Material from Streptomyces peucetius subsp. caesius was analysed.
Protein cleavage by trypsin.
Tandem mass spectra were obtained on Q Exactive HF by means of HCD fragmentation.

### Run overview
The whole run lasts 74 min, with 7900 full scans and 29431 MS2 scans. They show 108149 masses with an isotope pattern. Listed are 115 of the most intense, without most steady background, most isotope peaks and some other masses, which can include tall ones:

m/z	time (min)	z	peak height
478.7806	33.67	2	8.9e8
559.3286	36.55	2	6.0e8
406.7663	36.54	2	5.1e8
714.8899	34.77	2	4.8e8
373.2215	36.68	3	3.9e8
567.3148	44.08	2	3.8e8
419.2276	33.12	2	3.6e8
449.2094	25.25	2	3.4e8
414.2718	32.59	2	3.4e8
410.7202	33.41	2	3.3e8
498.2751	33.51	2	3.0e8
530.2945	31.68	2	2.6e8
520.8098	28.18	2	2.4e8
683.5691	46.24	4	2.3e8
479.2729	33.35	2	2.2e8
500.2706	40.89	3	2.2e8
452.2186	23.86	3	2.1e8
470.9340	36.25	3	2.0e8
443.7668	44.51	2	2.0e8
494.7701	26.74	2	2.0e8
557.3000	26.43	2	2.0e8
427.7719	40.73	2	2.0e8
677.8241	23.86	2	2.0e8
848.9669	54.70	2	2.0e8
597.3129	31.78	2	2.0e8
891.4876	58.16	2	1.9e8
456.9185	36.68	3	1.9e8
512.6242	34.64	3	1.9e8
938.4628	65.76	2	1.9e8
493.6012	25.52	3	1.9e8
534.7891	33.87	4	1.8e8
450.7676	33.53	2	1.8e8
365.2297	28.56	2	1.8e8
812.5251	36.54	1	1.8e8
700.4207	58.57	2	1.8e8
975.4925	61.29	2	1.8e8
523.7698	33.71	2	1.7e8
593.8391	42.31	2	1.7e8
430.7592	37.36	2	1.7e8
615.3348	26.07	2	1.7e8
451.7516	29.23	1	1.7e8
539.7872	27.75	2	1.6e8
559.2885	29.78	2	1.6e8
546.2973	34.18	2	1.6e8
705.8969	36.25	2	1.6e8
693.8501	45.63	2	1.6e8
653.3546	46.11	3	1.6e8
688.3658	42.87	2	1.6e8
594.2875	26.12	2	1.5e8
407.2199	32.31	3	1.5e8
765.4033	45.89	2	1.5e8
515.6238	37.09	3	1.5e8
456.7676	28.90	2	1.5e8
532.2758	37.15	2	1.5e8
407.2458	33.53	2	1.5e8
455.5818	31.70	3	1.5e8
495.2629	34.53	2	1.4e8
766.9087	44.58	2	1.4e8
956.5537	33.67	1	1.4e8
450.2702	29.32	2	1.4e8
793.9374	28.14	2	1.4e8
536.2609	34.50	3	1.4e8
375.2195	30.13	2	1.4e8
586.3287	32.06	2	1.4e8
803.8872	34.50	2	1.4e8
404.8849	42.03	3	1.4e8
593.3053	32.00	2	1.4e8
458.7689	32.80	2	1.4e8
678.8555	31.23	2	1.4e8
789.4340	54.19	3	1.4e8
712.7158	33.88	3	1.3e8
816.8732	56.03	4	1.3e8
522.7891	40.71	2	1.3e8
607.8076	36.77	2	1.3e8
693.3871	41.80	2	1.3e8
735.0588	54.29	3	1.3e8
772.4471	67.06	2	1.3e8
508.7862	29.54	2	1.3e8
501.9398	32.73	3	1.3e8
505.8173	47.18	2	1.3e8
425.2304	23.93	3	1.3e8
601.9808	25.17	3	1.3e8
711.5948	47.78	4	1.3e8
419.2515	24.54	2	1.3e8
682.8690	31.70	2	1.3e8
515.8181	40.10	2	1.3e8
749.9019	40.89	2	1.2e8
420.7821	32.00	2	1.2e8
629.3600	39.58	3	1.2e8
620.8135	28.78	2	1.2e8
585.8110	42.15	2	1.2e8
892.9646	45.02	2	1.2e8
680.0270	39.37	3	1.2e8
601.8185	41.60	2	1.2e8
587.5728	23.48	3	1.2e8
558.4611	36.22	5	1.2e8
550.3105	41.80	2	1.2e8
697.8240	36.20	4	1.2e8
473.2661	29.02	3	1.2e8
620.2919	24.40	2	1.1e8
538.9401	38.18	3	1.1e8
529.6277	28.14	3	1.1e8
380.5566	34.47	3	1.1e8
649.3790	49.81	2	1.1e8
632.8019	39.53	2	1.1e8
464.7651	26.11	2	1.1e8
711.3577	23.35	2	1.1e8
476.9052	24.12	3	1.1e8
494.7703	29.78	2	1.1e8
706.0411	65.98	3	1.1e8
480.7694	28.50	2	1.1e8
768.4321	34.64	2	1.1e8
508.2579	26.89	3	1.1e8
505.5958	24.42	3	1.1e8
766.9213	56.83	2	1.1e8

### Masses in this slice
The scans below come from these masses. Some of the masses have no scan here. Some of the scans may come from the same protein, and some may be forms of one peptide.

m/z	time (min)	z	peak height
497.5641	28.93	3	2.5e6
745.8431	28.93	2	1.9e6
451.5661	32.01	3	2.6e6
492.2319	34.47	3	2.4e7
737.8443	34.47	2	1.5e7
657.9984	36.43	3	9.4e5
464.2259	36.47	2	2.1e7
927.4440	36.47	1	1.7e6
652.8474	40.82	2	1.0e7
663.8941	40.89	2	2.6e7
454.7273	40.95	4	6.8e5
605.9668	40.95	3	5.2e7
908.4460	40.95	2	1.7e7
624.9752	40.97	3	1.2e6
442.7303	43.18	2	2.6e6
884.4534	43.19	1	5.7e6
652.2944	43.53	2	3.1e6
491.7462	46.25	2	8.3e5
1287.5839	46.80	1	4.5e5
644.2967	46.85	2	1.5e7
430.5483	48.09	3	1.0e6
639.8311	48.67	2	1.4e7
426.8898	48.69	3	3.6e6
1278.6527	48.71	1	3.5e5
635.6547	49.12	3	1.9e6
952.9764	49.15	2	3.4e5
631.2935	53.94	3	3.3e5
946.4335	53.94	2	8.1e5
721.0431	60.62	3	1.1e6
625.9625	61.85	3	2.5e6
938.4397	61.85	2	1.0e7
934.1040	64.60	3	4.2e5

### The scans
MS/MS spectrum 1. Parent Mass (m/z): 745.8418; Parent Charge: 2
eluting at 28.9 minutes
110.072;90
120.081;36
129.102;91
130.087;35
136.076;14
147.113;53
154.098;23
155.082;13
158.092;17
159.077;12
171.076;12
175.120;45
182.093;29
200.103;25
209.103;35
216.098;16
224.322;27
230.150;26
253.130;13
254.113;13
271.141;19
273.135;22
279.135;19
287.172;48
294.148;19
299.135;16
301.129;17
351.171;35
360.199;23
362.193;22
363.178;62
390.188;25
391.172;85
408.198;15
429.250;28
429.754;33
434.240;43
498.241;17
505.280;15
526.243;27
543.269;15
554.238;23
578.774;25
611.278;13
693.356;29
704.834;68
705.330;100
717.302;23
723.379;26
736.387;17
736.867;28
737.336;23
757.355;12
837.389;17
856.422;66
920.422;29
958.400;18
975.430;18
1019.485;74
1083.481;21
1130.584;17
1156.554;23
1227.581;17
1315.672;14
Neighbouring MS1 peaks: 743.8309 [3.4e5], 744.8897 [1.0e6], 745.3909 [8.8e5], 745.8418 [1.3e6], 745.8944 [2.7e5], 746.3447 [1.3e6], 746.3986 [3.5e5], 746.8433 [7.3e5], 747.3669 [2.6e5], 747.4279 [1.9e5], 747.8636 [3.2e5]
Proposed peptides:
- QAAHYYSTAFGM[Oxidation]K 99%
From: 4-hydroxyphenylpyruvate dioxygenase (hppD, A0ABY6I8Q6)
Peak assignments: y1 (147.113); y2 (294.148); y3 (351.171); y4 (498.241); y7 (757.355); y8 (920.422); y9 (1083.481); b2 (200.103); b3 (271.141); b4 (408.198); y1-H2O (129.102); y1-NH3 (130.087); y2-CH4SO (230.150); y3-CH4SO (287.172); y4-CH4SO (434.240); y5-CH4SO (505.280); y7-CH4SO (693.356); y8-CH4SO (856.422); y9-CH4SO (1019.485); y11-CH4SO (1227.581); b2-H2O (182.093); b3-H2O (253.130); b3-NH3 (254.113); b4-H2O (390.188); b4-NH3 (391.172); b5-NH3 (554.238); b6-NH3 (717.302); b9-H2O (975.430); imm. H (110.072); imm. F (120.081); imm. Y (136.076)

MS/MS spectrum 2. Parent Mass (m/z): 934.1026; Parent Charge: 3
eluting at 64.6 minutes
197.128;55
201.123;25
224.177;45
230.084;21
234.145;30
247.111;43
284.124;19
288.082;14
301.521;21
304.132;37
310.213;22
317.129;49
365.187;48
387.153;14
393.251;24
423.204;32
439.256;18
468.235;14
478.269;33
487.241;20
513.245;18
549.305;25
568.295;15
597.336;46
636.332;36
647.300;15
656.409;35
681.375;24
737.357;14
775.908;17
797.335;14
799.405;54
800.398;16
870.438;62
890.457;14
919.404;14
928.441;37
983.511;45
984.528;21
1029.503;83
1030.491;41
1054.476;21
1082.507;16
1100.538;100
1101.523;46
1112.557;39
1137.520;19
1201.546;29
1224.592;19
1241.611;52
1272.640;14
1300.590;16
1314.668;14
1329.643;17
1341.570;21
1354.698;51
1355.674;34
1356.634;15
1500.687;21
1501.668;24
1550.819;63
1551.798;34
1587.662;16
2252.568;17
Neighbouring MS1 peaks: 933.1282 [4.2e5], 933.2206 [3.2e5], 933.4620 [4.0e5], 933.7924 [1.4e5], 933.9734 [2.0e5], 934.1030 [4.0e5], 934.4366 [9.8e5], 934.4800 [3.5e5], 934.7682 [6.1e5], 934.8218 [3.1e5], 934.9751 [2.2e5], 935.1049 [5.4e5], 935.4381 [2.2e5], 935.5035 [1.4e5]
Proposed peptides:
- VM[Oxidation]GFTNMKEFVGDDIATEYSALMSK 99%
From: 4-hydroxyphenylpyruvate dioxygenase (hppD, A0ABY6I8Q6)
Peak assignments: y2 (234.145); y3 (365.187); y4 (478.269); y5 (549.305); y6 (636.332); y7 (799.405); y8 (928.441); y9 (1029.503); y10 (1100.538); y14 (1500.687); y15^2 (800.398); b2 (247.111); b3 (304.132); b7 (797.335); b9 (1054.476); b10 (1201.546); b11 (1300.590); b14 (1587.662); y10-H2O (1082.507); int(GDD) (288.082); int(VGDD) (387.153)

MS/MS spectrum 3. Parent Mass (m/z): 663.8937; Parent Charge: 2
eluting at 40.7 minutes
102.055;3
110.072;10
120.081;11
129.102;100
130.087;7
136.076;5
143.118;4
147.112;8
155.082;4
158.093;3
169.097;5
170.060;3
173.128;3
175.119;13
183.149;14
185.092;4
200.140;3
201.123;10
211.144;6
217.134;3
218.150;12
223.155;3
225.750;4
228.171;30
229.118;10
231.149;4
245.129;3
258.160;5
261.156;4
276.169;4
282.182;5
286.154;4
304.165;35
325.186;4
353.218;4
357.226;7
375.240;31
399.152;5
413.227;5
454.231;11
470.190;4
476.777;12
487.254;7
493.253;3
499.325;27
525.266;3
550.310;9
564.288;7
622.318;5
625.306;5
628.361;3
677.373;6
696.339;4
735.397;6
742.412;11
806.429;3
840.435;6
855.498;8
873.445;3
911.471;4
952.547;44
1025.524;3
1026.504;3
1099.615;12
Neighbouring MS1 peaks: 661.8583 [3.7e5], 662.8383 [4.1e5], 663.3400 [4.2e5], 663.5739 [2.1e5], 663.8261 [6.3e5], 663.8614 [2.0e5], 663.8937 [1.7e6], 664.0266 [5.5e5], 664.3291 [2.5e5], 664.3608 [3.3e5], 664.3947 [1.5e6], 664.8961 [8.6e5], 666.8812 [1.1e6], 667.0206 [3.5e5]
Proposed peptides:
- VKFPINEPAIAK 50%
- VKFPINEPALAK 50%
The sequence fits with Ile and with Leu.
From: 4-hydroxyphenylpyruvate dioxygenase (hppD, A0ABY6I8Q6)
Peak assignments for the leading candidate: y1 (147.112); y2 (218.150); y5 (499.325); y6 (628.361); y7 (742.412); y8 (855.498); y9 (952.547); y9^2 (476.777); y10 (1099.615); y10^2 (550.310); b2 (228.171); b3 (375.240); y1-H2O (129.102); y1-NH3 (130.087); y2-H2O (200.140); y2-NH3 (201.123); b2-NH3 (211.144); b3-H2O (357.226); int(PA) (169.097); int(FP-CO) (217.134); int(FP) (245.129); int(KF) (276.169); int(PAI) (282.182); int(PIN) (325.186); int(PAIA) (353.218); int(PINE) (454.231); int(PINEPA) (622.318); imm. E (102.055); imm. F (120.081)

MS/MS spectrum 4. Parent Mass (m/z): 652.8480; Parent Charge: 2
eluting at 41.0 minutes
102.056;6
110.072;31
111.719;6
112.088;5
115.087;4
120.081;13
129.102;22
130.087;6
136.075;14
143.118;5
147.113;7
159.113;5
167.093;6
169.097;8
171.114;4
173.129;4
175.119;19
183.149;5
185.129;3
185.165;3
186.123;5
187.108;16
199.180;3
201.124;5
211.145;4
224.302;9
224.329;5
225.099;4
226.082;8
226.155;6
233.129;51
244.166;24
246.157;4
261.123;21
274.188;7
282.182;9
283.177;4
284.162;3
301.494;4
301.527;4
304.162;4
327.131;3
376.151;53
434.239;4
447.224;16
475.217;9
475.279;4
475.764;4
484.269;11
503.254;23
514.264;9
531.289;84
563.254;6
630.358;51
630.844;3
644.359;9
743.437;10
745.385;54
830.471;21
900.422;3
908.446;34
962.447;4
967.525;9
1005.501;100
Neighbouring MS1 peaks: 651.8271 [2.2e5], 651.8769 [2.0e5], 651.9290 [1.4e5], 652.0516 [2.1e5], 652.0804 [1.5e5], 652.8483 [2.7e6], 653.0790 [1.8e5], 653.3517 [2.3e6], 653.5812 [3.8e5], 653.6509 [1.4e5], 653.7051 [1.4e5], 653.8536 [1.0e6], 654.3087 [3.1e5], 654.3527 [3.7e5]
Proposed peptides:
- VSIPYDVPTSAR 99%
From: SAM-dependent methyltransferase (OGH68_19175, A0ABY6IBZ1)
Peak assignments: y1 (175.119); y2 (246.157); y4 (434.239); y5 (531.289); y6 (630.358); y7 (745.385); y8 (908.446); y9 (1005.501); y9^2 (503.254); b2 (187.108); y5-NH3 (514.264); b2-H2O (169.097); b3-H2O (282.182); a2 (159.113); int(SI-CO) (173.129); int(IP-CO) (183.149); int(SI) (201.124); int(IP) (211.145); int(PY-CO) (233.129); int(PY) (261.123); int(PYD) (376.151); int(PYDV) (475.217); imm. R-NH3 (112.088); imm. Y (136.075)

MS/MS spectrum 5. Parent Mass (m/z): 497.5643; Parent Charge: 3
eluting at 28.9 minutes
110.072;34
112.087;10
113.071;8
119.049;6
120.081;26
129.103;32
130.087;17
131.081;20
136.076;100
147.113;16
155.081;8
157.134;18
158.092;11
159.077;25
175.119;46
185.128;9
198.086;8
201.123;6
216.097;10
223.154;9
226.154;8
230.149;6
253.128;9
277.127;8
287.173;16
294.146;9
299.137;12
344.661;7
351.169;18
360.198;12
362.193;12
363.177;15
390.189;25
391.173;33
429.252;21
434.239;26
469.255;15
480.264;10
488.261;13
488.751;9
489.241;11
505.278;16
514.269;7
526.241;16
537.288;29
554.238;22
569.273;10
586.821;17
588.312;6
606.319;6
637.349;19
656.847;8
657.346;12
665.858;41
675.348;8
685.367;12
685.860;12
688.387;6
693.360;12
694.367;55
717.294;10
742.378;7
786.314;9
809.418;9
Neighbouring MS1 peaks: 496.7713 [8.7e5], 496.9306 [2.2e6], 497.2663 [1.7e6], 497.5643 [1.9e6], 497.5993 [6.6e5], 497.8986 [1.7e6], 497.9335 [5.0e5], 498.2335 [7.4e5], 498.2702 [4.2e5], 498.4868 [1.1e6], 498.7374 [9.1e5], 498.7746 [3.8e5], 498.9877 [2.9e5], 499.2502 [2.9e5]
Same neutral mass as scan 1, at another charge and at about the same time. Shared peaks include scan 1's y1, y2 and y3.
Proposed peptides:
- QAAHYYSTAFGM[Oxidation]K 90%
From: 4-hydroxyphenylpyruvate dioxygenase (hppD, A0ABY6I8Q6)
Peak assignments: y1 (147.113); y2 (294.146); y3 (351.169); y5 (569.273); y1-H2O (129.103); y1-NH3 (130.087); y2-CH4SO (230.149); y3-CH4SO (287.173); y4-CH4SO (434.239); y5-CH4SO (505.278); y7-CH4SO (693.360); b3-H2O (253.128); b4-H2O (390.189); b4-NH3 (391.173); b5-NH3 (554.238); b5-H2O^2 (277.127); b6-NH3 (717.294); imm. H (110.072); imm. F (120.081); imm. Y (136.076)
Another precursor seems to contribute: TGGTVTDRLVEANR, charge 3, m/z 496.93; its peaks: b2 (159.077); y1 (175.119); b3 (216.097); y3 (360.198); y4 (489.241); y5 (588.312)

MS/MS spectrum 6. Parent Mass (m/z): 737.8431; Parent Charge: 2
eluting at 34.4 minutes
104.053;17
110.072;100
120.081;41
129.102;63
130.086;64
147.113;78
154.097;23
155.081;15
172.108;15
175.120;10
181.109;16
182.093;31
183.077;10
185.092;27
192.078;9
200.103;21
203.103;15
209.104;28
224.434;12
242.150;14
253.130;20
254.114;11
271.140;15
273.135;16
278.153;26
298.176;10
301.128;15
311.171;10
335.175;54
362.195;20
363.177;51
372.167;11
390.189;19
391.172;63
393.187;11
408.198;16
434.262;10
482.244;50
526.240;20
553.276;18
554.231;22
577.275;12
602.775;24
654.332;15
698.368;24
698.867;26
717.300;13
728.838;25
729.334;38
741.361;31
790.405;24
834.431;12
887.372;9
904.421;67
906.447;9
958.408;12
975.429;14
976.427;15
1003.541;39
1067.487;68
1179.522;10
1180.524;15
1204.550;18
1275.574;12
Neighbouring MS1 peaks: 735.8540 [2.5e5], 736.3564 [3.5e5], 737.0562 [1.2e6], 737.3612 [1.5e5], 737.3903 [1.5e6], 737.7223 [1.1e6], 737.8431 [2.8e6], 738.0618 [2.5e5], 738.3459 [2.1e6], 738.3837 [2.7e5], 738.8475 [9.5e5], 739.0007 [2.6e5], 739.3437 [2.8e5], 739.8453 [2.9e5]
Relative to scan 1, the neutral mass is about 16.00 Da lighter. Recurring here: scan 1's b2, b3, b4 and y1. Moved by the same mass: that scan's y2 to 278.153, y3 to 335.175, y4 to 482.244, y7 to 741.361, y8 to 904.421.
Proposed peptides:
- QAAHYYSTAFGMK 99%
From: 4-hydroxyphenylpyruvate dioxygenase (hppD, A0ABY6I8Q6)
Peak assignments: y1 (147.113); y2 (278.153); y3 (335.175); y4 (482.244); y5 (553.276); y6 (654.332); y7 (741.361); y8 (904.421); y9 (1067.487); y10 (1204.550); y10^2 (602.775); y11 (1275.574); b2 (200.103); b3 (271.140); b4 (408.198); y1-H2O (129.102); y1-NH3 (130.086); b2-H2O (182.093); b2-NH3 (183.077); b3-H2O (253.130); b3-NH3 (254.114); b4-H2O (390.189); b4-NH3 (391.172); b5-NH3 (554.231); b6-NH3 (717.300); b9-H2O (975.429); b9-NH3 (976.427); b11-H2O (1179.522); a2 (172.108); p-H2O^2 (728.838); p-NH3^2 (729.334); int(AH-CO) (181.109); int(AH) (209.104); int(HY-CO) (273.135); int(HY) (301.128); int(AHY) (372.167); imm. M (104.053); imm. H (110.072); imm. F (120.081)

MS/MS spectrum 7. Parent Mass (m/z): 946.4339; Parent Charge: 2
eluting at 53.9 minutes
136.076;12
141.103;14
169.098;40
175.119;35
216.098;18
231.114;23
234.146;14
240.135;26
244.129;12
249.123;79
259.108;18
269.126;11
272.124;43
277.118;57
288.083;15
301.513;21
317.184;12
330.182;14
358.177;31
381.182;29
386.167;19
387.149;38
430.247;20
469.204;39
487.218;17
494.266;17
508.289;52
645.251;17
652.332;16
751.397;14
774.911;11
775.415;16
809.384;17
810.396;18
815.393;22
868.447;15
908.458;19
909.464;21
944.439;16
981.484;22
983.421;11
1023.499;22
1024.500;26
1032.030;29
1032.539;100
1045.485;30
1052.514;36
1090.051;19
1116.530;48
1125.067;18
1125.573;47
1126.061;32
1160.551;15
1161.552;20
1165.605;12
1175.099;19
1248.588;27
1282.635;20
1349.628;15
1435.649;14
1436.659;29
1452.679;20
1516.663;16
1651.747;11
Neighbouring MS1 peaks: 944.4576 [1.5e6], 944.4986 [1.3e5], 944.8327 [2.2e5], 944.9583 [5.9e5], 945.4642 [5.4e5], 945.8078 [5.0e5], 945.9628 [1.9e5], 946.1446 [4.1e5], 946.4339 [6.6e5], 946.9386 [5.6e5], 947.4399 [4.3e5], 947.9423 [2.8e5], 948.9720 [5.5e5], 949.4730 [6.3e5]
Proposed peptides:
- EFVGDDIATEYSALM[Oxidation]SK 99%
From: 4-hydroxyphenylpyruvate dioxygenase (hppD, A0ABY6I8Q6)
Peak assignments: y2 (234.146); y3 (381.182); y4 (494.266); y6 (652.332); y7 (815.393); y8 (944.439); y9 (1045.485); y10 (1116.530); y14 (1516.663); b2 (277.118); y3-CH4SO (317.184); y7-CH4SO (751.397); y9-CH4SO (981.484); y11-CH4SO (1165.605); y14-CH4SO (1452.679); b2-H2O (259.108); b3-H2O (358.177); b6-H2O (645.251); a2 (249.123); int(VGD) (272.124); int(GDD) (288.083); int(VGDD) (387.149); imm. Y (136.076)

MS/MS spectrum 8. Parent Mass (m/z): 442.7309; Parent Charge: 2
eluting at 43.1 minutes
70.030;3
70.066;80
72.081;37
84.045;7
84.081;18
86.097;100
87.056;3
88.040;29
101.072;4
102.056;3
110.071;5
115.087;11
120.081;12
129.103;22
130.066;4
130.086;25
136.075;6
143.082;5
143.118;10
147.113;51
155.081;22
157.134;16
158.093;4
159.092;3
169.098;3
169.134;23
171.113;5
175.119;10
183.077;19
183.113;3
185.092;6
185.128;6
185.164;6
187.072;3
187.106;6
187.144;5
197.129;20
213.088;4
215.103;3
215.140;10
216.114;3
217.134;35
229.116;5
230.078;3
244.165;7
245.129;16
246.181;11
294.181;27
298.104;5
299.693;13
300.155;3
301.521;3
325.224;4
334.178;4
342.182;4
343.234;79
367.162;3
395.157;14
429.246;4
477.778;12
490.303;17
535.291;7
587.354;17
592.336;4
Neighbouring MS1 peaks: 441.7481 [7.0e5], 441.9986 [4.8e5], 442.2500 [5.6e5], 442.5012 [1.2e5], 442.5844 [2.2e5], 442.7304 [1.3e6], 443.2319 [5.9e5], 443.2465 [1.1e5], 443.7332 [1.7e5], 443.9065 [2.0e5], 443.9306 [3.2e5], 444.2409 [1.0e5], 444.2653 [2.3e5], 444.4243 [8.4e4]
Proposed peptides:
- [Gln->pyro-Glu]-QADPFPVK 99%
From: 4-hydroxyphenylpyruvate dioxygenase (hppD, A0ABY6I8Q6)
Peak assignments: y1 (147.113); y2 (246.181); y3 (343.234); y4 (490.303); y5 (587.354); y5^2 (294.181); b2 (183.077); b3 (298.104); b4 (395.157); y1-H2O (129.103); y1-NH3 (130.086); y3-H2O (325.224); a1 (84.045); a2 (155.081); a4 (367.162); int(PV-CO) (169.134); int(DP-CO) (185.092); int(AD) (187.072); int(PV) (197.129); int(DP) (213.088); int(PF-CO) (217.134); int(PF) (245.129); int(PFP) (342.182); imm. P (70.066); imm. V (72.081); imm. K-NH3 (84.081); imm. D (88.040); imm. Q (101.072); imm. F (120.081)

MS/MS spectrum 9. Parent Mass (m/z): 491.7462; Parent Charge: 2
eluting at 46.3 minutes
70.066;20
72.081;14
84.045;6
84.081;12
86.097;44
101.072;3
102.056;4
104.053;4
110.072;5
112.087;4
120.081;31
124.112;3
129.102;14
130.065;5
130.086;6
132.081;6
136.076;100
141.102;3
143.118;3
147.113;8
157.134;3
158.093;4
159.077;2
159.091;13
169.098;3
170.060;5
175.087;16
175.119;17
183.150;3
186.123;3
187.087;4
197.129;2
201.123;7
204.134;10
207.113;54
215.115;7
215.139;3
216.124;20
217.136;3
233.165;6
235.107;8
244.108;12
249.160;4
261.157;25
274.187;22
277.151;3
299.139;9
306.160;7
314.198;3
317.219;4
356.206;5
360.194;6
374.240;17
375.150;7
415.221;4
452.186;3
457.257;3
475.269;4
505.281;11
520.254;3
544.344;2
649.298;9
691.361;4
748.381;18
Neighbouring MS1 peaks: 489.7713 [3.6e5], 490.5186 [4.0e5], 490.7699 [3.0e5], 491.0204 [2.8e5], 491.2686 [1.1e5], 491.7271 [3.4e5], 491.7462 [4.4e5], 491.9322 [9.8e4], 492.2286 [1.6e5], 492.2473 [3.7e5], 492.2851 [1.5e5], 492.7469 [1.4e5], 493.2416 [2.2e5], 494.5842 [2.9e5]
Proposed peptides:
- AYGWMLGGK 99%
From: SAM-dependent methyltransferase (OGH68_19175, A0ABY6IBZ1)
Peak assignments: y1 (147.113); y2 (204.134); y3 (261.157); y4 (374.240); y5 (505.281); y6 (691.361); y7 (748.381); b2 (235.107); y1-H2O (129.102); y1-NH3 (130.086); y2-H2O (186.123); a2 (207.113); int(GW) (244.108); int(GWM) (375.150); imm. K-NH3 (84.081); imm. L/I (86.097); imm. M (104.053); imm. Y (136.076); imm. W (159.091)

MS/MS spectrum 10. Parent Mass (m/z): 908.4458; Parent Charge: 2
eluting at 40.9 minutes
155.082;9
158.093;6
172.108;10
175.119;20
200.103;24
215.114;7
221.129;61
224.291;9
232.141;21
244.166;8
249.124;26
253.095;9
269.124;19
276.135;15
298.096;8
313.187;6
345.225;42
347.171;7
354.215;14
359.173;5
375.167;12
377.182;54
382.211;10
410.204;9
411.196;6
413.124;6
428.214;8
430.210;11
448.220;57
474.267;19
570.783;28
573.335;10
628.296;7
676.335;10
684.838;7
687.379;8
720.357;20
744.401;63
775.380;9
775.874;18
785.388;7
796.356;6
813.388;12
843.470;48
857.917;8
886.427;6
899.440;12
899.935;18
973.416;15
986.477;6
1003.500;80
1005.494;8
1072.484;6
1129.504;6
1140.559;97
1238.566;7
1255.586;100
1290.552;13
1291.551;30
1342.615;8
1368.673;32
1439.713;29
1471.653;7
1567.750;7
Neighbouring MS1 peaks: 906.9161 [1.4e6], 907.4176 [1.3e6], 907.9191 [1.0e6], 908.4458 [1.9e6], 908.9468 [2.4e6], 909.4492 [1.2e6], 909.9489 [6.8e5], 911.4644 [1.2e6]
Proposed peptides:
- TFQAIDHC[Carbamidomethyl]VGNVELGR 99%
From: 4-hydroxyphenylpyruvate dioxygenase (hppD, A0ABY6I8Q6)
Peak assignments: y1 (175.119); y2 (232.141); y3 (345.225); y4 (474.267); y5 (573.335); y6 (687.379); y7 (744.401); y8 (843.470); y9 (1003.500); y10 (1140.559); y10^2 (570.783); y11 (1255.586); y11^2 (628.296); y12 (1368.673); y12^2 (684.838); y13 (1439.713); y13^2 (720.357); y15^2 (857.917); b2 (249.124); b3 (377.182); b4 (448.220); b6 (676.335); b7 (813.388); b8 (973.416); b9 (1072.484); b10 (1129.504); b12 (1342.615); b13 (1471.653); y1-NH3 (158.093); y2-NH3 (215.114); y9-NH3 (986.477); y11-NH3 (1238.566); y14-H2O^2 (775.380); y14-NH3^2 (775.874); b3-H2O (359.173); b4-H2O (430.210); b7-NH3 (796.356); a2 (221.129); p-H2O^2 (899.440); p-NH3^2 (899.935); int(QA-CO) (172.108); int(QA) (200.103); int(DH) (253.095); int(FQ) (276.135); int(HC[Carbamidomethyl]) (298.096); int(QAI) (313.187); int(FQA) (347.171); int(DHC[Carbamidomethyl]) (413.124); int(QAID) (428.214)

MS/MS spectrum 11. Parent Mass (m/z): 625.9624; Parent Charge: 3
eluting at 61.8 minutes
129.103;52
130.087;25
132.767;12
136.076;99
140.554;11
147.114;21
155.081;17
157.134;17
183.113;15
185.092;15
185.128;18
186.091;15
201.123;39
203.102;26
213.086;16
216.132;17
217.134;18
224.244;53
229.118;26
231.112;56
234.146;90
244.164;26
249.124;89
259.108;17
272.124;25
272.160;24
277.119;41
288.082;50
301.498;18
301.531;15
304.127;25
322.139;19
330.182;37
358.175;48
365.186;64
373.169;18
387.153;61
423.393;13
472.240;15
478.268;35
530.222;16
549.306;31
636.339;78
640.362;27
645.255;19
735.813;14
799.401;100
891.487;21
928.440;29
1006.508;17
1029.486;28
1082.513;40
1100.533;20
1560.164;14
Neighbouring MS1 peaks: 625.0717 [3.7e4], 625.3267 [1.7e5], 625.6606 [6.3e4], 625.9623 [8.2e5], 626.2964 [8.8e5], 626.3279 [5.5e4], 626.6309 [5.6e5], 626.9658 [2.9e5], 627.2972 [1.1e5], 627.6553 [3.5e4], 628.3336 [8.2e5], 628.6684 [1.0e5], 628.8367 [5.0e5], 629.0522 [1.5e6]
Against scan 7, this peptide measures about 15.99 Da lighter. The peaks in common include scan 7's b2 and y2. Moved by the same mass: that scan's y3 to 365.186, y4 to 478.268, y6 to 636.339, y7 to 799.401, y8 to 928.440.
Proposed peptides:
- EFVGDDIATEYSALMSK 99%
From: 4-hydroxyphenylpyruvate dioxygenase (hppD, A0ABY6I8Q6)
Peak assignments: y1 (147.114); y2 (234.146); y3 (365.186); y4 (478.268); y5 (549.306); y6 (636.339); y7 (799.401); y8 (928.440); y9 (1029.486); y10 (1100.533); b2 (277.119); y1-H2O (129.103); y1-NH3 (130.087); y2-H2O (216.132); y10-H2O (1082.513); b2-H2O (259.108); b3-H2O (358.175); b5-H2O (530.222); b6-H2O (645.255); a2 (249.124); int(IA-CO) (157.134); int(IA) (185.128); int(DI-CO) (201.123); int(DI) (229.118); int(VGD) (272.124); int(SAL) (272.160); int(GDD) (288.082); int(YSA-H2O) (304.127); int(YSA) (322.139); int(VGDD) (387.153); imm. Y (136.076)

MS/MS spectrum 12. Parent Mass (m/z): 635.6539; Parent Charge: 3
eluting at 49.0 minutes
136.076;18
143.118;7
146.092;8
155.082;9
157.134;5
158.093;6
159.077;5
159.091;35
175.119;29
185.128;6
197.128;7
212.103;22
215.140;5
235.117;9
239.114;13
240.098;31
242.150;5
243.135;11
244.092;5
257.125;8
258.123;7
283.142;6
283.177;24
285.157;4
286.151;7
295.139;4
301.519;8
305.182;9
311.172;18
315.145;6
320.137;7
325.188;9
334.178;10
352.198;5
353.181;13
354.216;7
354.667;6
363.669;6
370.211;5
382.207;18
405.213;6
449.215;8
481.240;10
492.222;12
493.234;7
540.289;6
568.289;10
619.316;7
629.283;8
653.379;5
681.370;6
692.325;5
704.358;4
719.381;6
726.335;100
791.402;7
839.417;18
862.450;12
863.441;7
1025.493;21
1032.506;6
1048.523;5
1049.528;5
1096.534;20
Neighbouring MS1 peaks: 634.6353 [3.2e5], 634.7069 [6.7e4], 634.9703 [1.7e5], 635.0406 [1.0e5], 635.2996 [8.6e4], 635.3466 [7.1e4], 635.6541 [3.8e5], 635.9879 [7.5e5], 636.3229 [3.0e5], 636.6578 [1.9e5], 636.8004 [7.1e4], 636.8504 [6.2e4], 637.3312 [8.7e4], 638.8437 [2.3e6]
Proposed peptides:
- QQLEPGGVAWLPHGMER 99%
Peak assignments: y1 (175.119); y4 (492.222); y5 (629.283); y5^2 (315.145); y6 (726.335); y6^2 (363.669); y7 (839.417); y8 (1025.493); y9 (1096.534); b2 (257.125); b3 (370.211); y1-NH3 (158.093); y2-H2O (286.151); y6-H2O^2 (354.667); b2-H2O (239.114); b2-NH3 (240.098); b3-H2O (352.198); b3-NH3 (353.181); b4-H2O (481.240); b7-H2O (692.325); b8-H2O (791.402); b9-H2O (862.450); b9-NH3 (863.441); b10-H2O (1048.523); int(PG) (155.082); int(PGG) (212.103); int(LE-CO) (215.140); int(PH) (235.117); int(QL) (242.150); int(LE) (243.135); int(AW) (258.123); int(GGVA) (285.157); int(PGGV) (311.172); int(PGGVA) (382.207); int(PGGVAW) (568.289); imm. W (159.091); b10-H2O iso1 (1049.528)

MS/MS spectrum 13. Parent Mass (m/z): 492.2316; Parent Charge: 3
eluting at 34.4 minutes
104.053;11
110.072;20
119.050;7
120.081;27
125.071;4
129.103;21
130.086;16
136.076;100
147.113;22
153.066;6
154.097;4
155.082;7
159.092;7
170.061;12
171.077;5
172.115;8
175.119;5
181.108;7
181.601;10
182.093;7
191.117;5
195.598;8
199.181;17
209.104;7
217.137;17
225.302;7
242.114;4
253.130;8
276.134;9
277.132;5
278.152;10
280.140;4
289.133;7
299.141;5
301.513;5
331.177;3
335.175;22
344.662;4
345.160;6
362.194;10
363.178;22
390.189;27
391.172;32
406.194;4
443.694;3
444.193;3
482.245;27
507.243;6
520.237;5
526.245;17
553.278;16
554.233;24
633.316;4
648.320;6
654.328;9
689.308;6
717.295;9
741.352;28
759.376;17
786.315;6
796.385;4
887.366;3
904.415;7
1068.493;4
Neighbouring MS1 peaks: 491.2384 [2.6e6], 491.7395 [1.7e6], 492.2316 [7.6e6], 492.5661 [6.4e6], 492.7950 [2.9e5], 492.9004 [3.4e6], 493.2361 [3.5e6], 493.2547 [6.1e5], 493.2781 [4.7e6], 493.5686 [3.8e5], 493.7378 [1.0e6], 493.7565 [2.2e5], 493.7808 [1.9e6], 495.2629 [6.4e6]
The same neutral mass as scan 6, at another charge and at about the same time. Shared peaks include scan 6's y1, y2, y3, y4, y5, y6, y7 and y8.
Proposed peptides:
- QAAHYYSTAFGMK 99%
From: 4-hydroxyphenylpyruvate dioxygenase (hppD, A0ABY6I8Q6)
Peak assignments: y1 (147.113); y2 (278.152); y3 (335.175); y4 (482.245); y5 (553.278); y6 (654.328); y7 (741.352); y8 (904.415); y1-H2O (129.103); y1-NH3 (130.086); b2-H2O (182.093); b3-H2O (253.130); b4-H2O (390.189); b4-NH3 (391.172); b4-H2O^2 (195.598); b5-NH3 (554.233); b5-H2O^2 (277.132); b6-NH3 (717.295); int(AH-CO) (181.108); int(AH) (209.104); int(AFG) (276.134); int(AAH) (280.140); imm. M (104.053); imm. H (110.072); imm. F (120.081); imm. Y (136.076)

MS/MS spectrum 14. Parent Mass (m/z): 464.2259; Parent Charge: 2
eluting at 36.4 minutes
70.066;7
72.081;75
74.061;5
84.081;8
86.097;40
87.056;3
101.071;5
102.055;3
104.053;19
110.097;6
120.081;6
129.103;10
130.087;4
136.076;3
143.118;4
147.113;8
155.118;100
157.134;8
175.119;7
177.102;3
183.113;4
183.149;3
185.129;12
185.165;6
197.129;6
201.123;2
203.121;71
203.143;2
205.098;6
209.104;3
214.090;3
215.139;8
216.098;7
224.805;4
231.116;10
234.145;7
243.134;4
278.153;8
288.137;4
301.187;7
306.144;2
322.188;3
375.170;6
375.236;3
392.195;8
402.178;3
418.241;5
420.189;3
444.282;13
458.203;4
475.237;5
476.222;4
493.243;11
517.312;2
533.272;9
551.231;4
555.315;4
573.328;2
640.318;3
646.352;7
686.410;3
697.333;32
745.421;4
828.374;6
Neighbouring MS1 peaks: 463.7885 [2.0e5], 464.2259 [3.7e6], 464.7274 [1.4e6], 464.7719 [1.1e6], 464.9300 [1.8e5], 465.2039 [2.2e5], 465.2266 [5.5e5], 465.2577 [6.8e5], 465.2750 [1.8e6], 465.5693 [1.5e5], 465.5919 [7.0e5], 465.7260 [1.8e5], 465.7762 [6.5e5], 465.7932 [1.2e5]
Proposed peptides:
- VMGFTNMK 99%
From: 4-hydroxyphenylpyruvate dioxygenase (hppD, A0ABY6I8Q6)
Peak assignments: y1 (147.113); y2 (278.153); y3 (392.195); y4 (493.243); y5 (640.318); y6 (697.333); y7 (828.374); b2 (231.116); b3 (288.137); y1-H2O (129.103); y1-NH3 (130.087); y3-NH3 (375.170); y4-H2O (475.237); a2 (203.121); int(GF-CO) (177.102); int(GF) (205.098); int(TN) (216.098); int(GFT) (306.144); int(GFTN) (420.189); imm. V (72.081); imm. T (74.061); imm. K-NH3 (84.081); imm. N (87.056); imm. M (104.053); imm. F (120.081)

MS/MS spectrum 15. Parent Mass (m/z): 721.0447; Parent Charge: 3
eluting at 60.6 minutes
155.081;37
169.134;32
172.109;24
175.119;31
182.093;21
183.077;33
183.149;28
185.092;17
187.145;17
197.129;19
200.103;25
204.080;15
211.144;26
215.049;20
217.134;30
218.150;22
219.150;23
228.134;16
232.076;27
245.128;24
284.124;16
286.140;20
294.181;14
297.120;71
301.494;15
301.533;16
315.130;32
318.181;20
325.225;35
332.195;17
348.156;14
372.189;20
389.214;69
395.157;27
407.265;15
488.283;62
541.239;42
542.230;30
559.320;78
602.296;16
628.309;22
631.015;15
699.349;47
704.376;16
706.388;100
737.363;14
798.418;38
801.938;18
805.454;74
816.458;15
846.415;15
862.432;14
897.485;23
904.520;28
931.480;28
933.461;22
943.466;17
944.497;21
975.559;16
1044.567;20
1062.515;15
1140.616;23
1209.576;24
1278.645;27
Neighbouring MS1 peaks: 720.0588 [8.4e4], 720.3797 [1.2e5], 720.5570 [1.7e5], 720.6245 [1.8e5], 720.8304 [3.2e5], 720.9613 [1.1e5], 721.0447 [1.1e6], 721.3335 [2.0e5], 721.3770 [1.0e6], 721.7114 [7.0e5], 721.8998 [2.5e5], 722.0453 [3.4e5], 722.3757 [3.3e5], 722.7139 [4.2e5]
Proposed peptides:
- QADPFPVKGMDAVVFAVGNAK 99%
From: 4-hydroxyphenylpyruvate dioxygenase (hppD, A0ABY6I8Q6)
Peak assignments: y2 (218.150); y3 (332.195); y4 (389.214); y5 (488.283); y6 (559.320); y7 (706.388); y8 (805.454); y9 (904.520); y10 (975.559); y13 (1278.645); y16^2 (801.938); b2 (200.103); b3 (315.130); y4-NH3 (372.189); b2-H2O (182.093); b2-NH3 (183.077); b3-H2O (297.120); b4-NH3 (395.157); b5-H2O (541.239); b5-NH3 (542.230); b7-H2O (737.363); a2 (172.109); int(PV-CO) (169.134); int(PV) (197.129); int(PF-CO) (217.134); int(AVG) (228.134); int(PF) (245.128); int(ADP) (284.124); int(VFA) (318.181); int(PVK) (325.225); int(PVKGMD) (628.309)
Another precursor seems to contribute: VGEILDSIVDGGLR, charge 2, m/z 721.90; its peaks: y1 (175.119); b3 (286.140); y8 (816.458); y9 (931.480); y10 (1044.567)

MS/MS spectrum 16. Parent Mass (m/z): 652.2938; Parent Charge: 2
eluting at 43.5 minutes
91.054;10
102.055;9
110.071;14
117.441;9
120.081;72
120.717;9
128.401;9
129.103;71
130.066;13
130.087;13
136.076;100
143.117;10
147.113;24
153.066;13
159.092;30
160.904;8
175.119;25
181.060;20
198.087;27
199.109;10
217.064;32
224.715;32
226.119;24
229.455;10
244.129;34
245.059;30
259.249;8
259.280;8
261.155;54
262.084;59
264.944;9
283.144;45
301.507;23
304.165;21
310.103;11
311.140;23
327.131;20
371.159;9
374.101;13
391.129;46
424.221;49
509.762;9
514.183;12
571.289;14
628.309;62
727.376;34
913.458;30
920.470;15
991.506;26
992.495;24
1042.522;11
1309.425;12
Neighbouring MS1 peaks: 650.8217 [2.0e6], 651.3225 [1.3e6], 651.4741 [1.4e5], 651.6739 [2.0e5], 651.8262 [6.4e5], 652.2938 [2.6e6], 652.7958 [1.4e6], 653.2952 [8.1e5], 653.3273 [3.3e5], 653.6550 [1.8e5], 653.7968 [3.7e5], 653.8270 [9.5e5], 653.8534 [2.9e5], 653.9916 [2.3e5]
Proposed peptides:
- M[Oxidation]NEWVGFYNK 99%
From: 4-hydroxyphenylpyruvate dioxygenase (hppD, A0ABY6I8Q6)
Peak assignments: y1 (147.113); y2 (261.155); y3 (424.221); y4 (571.289); y5 (628.309); y6 (727.376); y7 (913.458); b2 (262.084); b3 (391.129); y1-H2O (129.103); y1-NH3 (130.087); y2-NH3 (244.129); b2-CH4SO (198.087); b2-NH3 (245.059); b3-CH4SO (327.131); b3-NH3 (374.101); int(FY-CO) (283.144); int(VGF) (304.165); int(FY) (311.140); imm. E (102.055); imm. F (120.081); imm. Y (136.076); imm. W (159.092)

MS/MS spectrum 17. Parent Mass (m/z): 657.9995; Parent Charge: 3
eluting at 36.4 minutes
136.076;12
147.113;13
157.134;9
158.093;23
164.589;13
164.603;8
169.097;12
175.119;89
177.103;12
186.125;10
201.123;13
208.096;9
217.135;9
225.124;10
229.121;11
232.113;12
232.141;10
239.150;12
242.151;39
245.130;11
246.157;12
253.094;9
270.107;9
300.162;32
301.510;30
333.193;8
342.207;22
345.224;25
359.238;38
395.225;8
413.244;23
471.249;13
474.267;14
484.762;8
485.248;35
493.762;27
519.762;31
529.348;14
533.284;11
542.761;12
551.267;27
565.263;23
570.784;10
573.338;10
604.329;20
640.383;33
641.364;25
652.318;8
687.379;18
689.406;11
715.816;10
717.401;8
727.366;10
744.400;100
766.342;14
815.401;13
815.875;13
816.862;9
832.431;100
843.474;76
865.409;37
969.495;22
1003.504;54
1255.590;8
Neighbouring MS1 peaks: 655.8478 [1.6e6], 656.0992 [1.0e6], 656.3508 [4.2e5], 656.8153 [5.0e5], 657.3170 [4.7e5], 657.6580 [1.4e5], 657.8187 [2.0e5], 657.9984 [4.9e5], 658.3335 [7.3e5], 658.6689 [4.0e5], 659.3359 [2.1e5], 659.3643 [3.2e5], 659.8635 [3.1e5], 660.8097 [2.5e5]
Compared with scan 10, the neutral mass is about 156.10 Da heavier. Recurring here: scan 10's y4, y5, y6, y7, y8, y9, y10^2 and y11. Shifted by that mass: that scan's b3 to 533.284 (b4 here), b4 to 604.329 (b5 here), b6 to 832.431 (b7 here), b7 to 969.495 (b8 here).
Proposed peptides:
- RTFQAIDHC[Carbamidomethyl]VGNVELGR 99%
From: 4-hydroxyphenylpyruvate dioxygenase (hppD, A0ABY6I8Q6)
Peak assignments: y1 (175.119); y2 (232.141); y3 (345.224); y4 (474.267); y5 (573.338); y6 (687.379); y7 (744.400); y8 (843.474); y9 (1003.504); y10^2 (570.784); y11 (1255.590); b4 (533.284); b5 (604.329); b6 (717.401); b7 (832.431); b8 (969.495); b8^2 (485.248); b9^2 (565.263); y1-NH3 (158.093); y3-NH3^2 (164.603); y4-NH3^2 (229.121); y7-NH3 (727.366); b7-NH3 (815.401); a6 (689.406); p-NH3^3 (652.318); int(DH) (253.094)

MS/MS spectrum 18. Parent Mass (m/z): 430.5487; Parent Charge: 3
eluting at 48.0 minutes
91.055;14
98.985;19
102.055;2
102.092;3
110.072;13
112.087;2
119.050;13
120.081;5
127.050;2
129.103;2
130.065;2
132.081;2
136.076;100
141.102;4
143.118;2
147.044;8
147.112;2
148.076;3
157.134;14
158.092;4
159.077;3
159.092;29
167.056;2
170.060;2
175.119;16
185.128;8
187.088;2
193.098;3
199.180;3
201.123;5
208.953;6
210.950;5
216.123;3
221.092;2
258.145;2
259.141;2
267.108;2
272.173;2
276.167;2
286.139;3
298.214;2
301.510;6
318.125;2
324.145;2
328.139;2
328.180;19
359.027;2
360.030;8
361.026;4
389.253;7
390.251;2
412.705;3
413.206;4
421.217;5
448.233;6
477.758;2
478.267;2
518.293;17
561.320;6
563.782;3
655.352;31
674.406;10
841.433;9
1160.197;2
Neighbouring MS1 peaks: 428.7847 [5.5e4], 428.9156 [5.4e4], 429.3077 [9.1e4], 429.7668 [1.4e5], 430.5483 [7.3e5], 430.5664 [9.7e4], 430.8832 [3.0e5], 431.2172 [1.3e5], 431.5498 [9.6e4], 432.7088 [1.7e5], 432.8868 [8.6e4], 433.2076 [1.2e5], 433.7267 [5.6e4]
Proposed peptides:
- YGDLWHELTR 99%
Peak assignments: y1 (175.119); y2 (276.167); y3 (389.253); y4 (518.293); y5 (655.352); y5^2 (328.180); y6 (841.433); y6^2 (421.217); y7^2 (477.758); y9^2 (563.782); b2 (221.092); y1-NH3 (158.092); y2-NH3 (259.141); y6-NH3^2 (412.705); a2 (193.098); int(HE) (267.108); int(GDL) (286.139); int(WH) (324.145); imm. E (102.055); imm. H (110.072); imm. R-NH3 (112.087); imm. Y (136.076); imm. W (159.092)

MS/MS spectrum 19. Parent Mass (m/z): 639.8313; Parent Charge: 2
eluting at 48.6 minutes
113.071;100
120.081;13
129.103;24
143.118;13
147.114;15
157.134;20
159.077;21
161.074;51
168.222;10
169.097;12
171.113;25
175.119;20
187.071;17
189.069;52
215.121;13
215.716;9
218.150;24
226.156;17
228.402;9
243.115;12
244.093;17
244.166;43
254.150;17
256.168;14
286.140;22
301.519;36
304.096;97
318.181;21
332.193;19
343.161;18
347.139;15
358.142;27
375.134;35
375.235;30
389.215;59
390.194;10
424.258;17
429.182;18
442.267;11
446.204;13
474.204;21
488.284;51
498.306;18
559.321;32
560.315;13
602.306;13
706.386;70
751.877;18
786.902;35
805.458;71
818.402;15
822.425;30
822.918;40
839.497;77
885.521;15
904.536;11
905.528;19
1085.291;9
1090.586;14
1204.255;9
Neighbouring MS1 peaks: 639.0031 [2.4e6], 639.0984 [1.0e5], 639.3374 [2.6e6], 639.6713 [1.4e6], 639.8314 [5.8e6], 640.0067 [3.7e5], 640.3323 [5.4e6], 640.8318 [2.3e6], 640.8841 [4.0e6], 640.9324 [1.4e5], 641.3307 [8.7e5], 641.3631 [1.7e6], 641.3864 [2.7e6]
Against scan 15, the neutral mass is about 882.46 Da lighter. The peaks in common include that scan's y2, y3, y4, y5, y6, y7 and y8.
Proposed peptides:
- GMDAVVFAVGNAK 99%
From: 4-hydroxyphenylpyruvate dioxygenase (hppD, A0ABY6I8Q6)
Peak assignments: y1 (147.114); y2 (218.150); y3 (332.193); y4 (389.215); y5 (488.284); y6 (559.321); y7 (706.386); y8 (805.458); y11 (1090.586); b2 (189.069); b3 (304.096); b4 (375.134); b5 (474.204); y1-H2O (129.103); a2 (161.074); a4 (347.139); a5 (446.204); int(AV-CO) (143.118); int(DA-CO) (159.077); int(AV) (171.113); int(DA) (187.071); int(DAV) (286.140); int(VFA) (318.181); imm. F (120.081)

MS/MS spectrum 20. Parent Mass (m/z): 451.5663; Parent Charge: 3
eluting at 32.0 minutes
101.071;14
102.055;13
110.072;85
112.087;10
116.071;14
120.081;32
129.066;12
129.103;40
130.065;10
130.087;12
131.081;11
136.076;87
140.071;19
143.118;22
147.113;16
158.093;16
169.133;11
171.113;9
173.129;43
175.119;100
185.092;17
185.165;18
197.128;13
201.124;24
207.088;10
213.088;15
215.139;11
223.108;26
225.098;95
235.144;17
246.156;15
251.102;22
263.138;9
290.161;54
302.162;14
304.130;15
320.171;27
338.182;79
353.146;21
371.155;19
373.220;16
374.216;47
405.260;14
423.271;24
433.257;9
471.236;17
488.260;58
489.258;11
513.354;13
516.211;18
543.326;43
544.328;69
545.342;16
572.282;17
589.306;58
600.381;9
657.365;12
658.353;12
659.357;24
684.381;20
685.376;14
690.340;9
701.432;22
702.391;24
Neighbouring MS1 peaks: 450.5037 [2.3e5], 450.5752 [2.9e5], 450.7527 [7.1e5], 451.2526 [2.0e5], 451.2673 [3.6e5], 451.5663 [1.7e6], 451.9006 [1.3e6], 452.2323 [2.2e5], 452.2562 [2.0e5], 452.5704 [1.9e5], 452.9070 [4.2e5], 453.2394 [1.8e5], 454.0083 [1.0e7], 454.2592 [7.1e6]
Proposed peptides:
- ETASYVLTNGAAR 99%
From: 4-hydroxyphenylpyruvate dioxygenase (hppD, A0ABY6I8Q6)
Peak assignments: y1 (175.119); y2 (246.156); y4 (374.216); y5 (488.260); y6 (589.306); y7 (702.391); y1-NH3 (158.093); y5-NH3 (471.236); y6-NH3 (572.282); y7-H2O (684.381); b2-H2O (213.088); b4-H2O (371.155); a1 (102.055); imm. R-NH3 (112.087); imm. Y (136.076)

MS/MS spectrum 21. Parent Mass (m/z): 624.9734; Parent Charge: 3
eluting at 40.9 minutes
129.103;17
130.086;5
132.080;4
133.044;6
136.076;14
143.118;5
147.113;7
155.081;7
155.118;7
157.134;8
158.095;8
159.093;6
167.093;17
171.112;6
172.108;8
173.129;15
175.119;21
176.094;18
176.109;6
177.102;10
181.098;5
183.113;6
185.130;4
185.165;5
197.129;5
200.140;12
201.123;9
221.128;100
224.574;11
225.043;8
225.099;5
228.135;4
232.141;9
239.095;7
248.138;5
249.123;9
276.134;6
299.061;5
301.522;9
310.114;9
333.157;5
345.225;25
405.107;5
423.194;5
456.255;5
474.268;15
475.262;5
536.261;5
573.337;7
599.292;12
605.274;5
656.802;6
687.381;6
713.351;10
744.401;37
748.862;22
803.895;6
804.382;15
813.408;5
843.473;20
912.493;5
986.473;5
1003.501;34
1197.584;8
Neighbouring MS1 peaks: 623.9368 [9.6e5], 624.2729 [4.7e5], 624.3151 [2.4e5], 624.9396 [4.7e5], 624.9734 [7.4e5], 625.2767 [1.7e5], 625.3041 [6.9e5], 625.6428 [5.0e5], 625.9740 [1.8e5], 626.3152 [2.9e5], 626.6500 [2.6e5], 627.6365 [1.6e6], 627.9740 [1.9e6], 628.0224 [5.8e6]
Against scan 10, this peptide measures about 57.02 Da heavier. Shared peaks include scan 10's y2, y3, y4, y5, y6, y7, y8 and y9. Shifted by that mass, divided by the ion's charge: scan 10's y10 to 1197.584, y10^2 to 599.292, y11^2 to 656.802, y12^2 to 713.351, y13^2 to 748.862.
Proposed peptides:
- TFQAIDH[Carbamidomethyl]C[Carbamidomethyl]VGNVELGR 90%
From: 4-hydroxyphenylpyruvate dioxygenase (hppD, A0ABY6I8Q6)
Peak assignments: y1 (175.119); y2 (232.141); y3 (345.225); y4 (474.268); y5 (573.337); y6 (687.381); y7 (744.401); y8 (843.473); y9 (1003.501); y10 (1197.584); y10^2 (599.292); y11^2 (656.802); y12^2 (713.351); y13^2 (748.862); b2 (249.123); y1-NH3 (158.095); y4-H2O (456.255); y9-NH3 (986.473); y14-H2O^2 (803.895); y14-NH3^2 (804.382); a2 (221.128); int(LG-CO) (143.118); int(AI-CO) (157.134); int(LG) (171.112); int(AI) (185.130); int(FQ-CO) (248.138); int(FQ) (276.134); int(DH[Carbamidomethyl]) (310.114); imm. C(cam) (133.044)

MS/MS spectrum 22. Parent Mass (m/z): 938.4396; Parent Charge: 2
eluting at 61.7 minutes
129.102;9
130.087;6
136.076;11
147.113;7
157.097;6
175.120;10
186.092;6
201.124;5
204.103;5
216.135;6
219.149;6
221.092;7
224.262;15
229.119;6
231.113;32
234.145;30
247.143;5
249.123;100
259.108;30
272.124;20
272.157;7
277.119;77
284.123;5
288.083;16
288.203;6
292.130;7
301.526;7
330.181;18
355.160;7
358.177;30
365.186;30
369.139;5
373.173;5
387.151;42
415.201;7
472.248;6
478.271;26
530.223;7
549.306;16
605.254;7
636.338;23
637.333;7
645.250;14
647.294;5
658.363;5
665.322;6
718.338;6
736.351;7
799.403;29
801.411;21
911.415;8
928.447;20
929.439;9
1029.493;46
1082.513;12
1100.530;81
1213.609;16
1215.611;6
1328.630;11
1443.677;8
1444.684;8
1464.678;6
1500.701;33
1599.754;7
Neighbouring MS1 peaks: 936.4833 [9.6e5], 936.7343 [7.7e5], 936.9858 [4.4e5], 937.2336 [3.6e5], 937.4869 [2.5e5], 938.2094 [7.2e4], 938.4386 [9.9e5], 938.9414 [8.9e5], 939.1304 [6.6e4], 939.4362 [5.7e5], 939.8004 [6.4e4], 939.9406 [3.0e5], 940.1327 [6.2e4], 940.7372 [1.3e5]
Same neutral mass as scan 11, in a different charge state and at about the same time. The peaks in common include that scan's y3, y4, y5, y6, y7, y8, y9 and y10.
Proposed peptides:
- EFVGDDIATEYSALMSK 99%
From: 4-hydroxyphenylpyruvate dioxygenase (hppD, A0ABY6I8Q6)
Peak assignments: y1 (147.113); y2 (234.145); y3 (365.186); y4 (478.271); y5 (549.306); y6 (636.338); y7 (799.403); y8 (928.447); y9 (1029.493); y10 (1100.530); y11 (1213.609); y12 (1328.630); y13 (1443.677); y14 (1500.701); y15 (1599.754); b2 (277.119); y1-H2O (129.102); y1-NH3 (130.087); y2-H2O (216.135); y8-NH3 (911.415); y10-H2O (1082.513); b2-H2O (259.108); b3-H2O (358.177); b4-H2O (415.201); b5-H2O (530.223); b6-H2O (645.250); a2 (249.123); p-H2O^2 (929.439); int(VG) (157.097); int(DI-CO) (201.124); int(FV-CO) (219.149); int(DI) (229.119); int(FV) (247.143); int(VGD) (272.124); int(GDD) (288.083); int(VGDD) (387.151); imm. Y (136.076); y13 iso1 (1444.684)

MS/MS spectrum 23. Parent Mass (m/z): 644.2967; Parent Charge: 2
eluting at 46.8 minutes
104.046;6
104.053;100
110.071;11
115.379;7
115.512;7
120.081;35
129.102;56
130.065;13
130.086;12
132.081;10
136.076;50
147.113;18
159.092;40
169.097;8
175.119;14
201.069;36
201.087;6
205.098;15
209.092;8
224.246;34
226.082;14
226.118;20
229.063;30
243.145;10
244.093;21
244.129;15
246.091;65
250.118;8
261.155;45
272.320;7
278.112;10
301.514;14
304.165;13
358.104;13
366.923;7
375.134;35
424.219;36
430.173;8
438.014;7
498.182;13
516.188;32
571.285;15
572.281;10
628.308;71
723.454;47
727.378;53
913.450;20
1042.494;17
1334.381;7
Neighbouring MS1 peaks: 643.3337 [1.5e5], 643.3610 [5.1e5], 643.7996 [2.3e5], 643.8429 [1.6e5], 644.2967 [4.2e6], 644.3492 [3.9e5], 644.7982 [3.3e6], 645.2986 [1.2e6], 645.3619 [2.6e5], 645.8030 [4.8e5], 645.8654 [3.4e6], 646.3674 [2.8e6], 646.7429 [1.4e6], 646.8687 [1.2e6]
Compared with scan 16, the neutral mass is about 15.99 Da lighter. Recurring here: that scan's y1, y2, y3, y4, y5, y6 and y7. Shifted by that mass: scan 16's b2 to 246.091, b3 to 375.134.
Proposed peptides:
- MNEWVGFYNK 99%
From: 4-hydroxyphenylpyruvate dioxygenase (hppD, A0ABY6I8Q6)
Peak assignments: y1 (147.113); y2 (261.155); y3 (424.219); y4 (571.285); y5 (628.308); y6 (727.378); y7 (913.450); y8 (1042.494); b2 (246.091); b3 (375.134); y1-H2O (129.102); y1-NH3 (130.086); y2-H2O (243.145); y2-NH3 (244.129); b2-NH3 (229.063); b3-NH3 (358.104); int(GF) (205.098); int(NE-H2O) (226.082); int(NE) (244.093); int(YN-CO) (250.118); int(YN) (278.112); int(VGF) (304.165); int(NEW) (430.173); imm. M (104.053); imm. F (120.081); imm. Y (136.076); imm. W (159.092)

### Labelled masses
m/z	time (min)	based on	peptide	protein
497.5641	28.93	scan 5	QAAHYYSTAFGM[Oxidation]K	hppD
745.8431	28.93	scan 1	QAAHYYSTAFGM[Oxidation]K	hppD
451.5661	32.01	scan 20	ETASYVLTNGAAR	hppD
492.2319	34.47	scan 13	QAAHYYSTAFGMK	hppD
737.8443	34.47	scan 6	QAAHYYSTAFGMK	hppD
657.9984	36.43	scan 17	RTFQAIDHC[Carbamidomethyl]VGNVELGR	hppD
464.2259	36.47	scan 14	VMGFTNMK	hppD
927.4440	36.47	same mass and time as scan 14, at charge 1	VMGFTNMK	hppD
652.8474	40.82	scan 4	VSIPYDVPTSAR	SAM-dependent methyltransferase (A0ABY6IBZ1)
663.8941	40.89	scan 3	VKFPINEPAIAK (I or L uncertain)	hppD
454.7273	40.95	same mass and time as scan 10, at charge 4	TFQAIDHC[Carbamidomethyl]VGNVELGR	hppD
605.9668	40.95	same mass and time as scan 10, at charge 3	TFQAIDHC[Carbamidomethyl]VGNVELGR	hppD
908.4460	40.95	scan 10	TFQAIDHC[Carbamidomethyl]VGNVELGR	hppD
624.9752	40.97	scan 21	TFQAIDH[Carbamidomethyl]C[Carbamidomethyl]VGNVELGR	hppD
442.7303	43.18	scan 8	[Gln->pyro-Glu]-QADPFPVK	hppD
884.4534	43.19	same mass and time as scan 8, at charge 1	[Gln->pyro-Glu]-QADPFPVK	hppD
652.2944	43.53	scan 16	M[Oxidation]NEWVGFYNK	hppD
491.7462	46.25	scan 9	AYGWMLGGK	SAM-dependent methyltransferase (A0ABY6IBZ1)
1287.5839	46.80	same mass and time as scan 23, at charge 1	MNEWVGFYNK	hppD
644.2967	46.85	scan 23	MNEWVGFYNK	hppD
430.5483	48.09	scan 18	YGDLWHELTR	-
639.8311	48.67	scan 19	GMDAVVFAVGNAK	hppD
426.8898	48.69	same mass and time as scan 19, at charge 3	GMDAVVFAVGNAK	hppD
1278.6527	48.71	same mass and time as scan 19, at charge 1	GMDAVVFAVGNAK	hppD
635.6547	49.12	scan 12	QQLEPGGVAWLPHGMER	-
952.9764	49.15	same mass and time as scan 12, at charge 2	QQLEPGGVAWLPHGMER	-
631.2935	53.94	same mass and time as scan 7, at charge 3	EFVGDDIATEYSALM[Oxidation]SK	hppD
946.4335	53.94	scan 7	EFVGDDIATEYSALM[Oxidation]SK	hppD
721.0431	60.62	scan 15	QADPFPVKGMDAVVFAVGNAK	hppD
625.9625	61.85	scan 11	EFVGDDIATEYSALMSK	hppD
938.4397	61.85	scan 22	EFVGDDIATEYSALMSK	hppD
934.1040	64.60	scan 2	VM[Oxidation]GFTNMKEFVGDDIATEYSALMSK	hppD

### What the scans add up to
- Scans 1, 2, 3, 5, 6, 7, 8, 10, 11, 13, 14, 15, 16, 17, 19, 20, 21, 22 and 23: 12 peptides of 4-hydroxyphenylpyruvate dioxygenase (hppD, A0ABY6I8Q6). These scans cover residues 14-47, 60-72, 180-231 and 240-251 of its 381 residues.
- Scans 4 and 9: 2 peptides of SAM-dependent methyltransferase (OGH68_19175, A0ABY6IBZ1). These scans cover residues 10-30 of its 288 residues.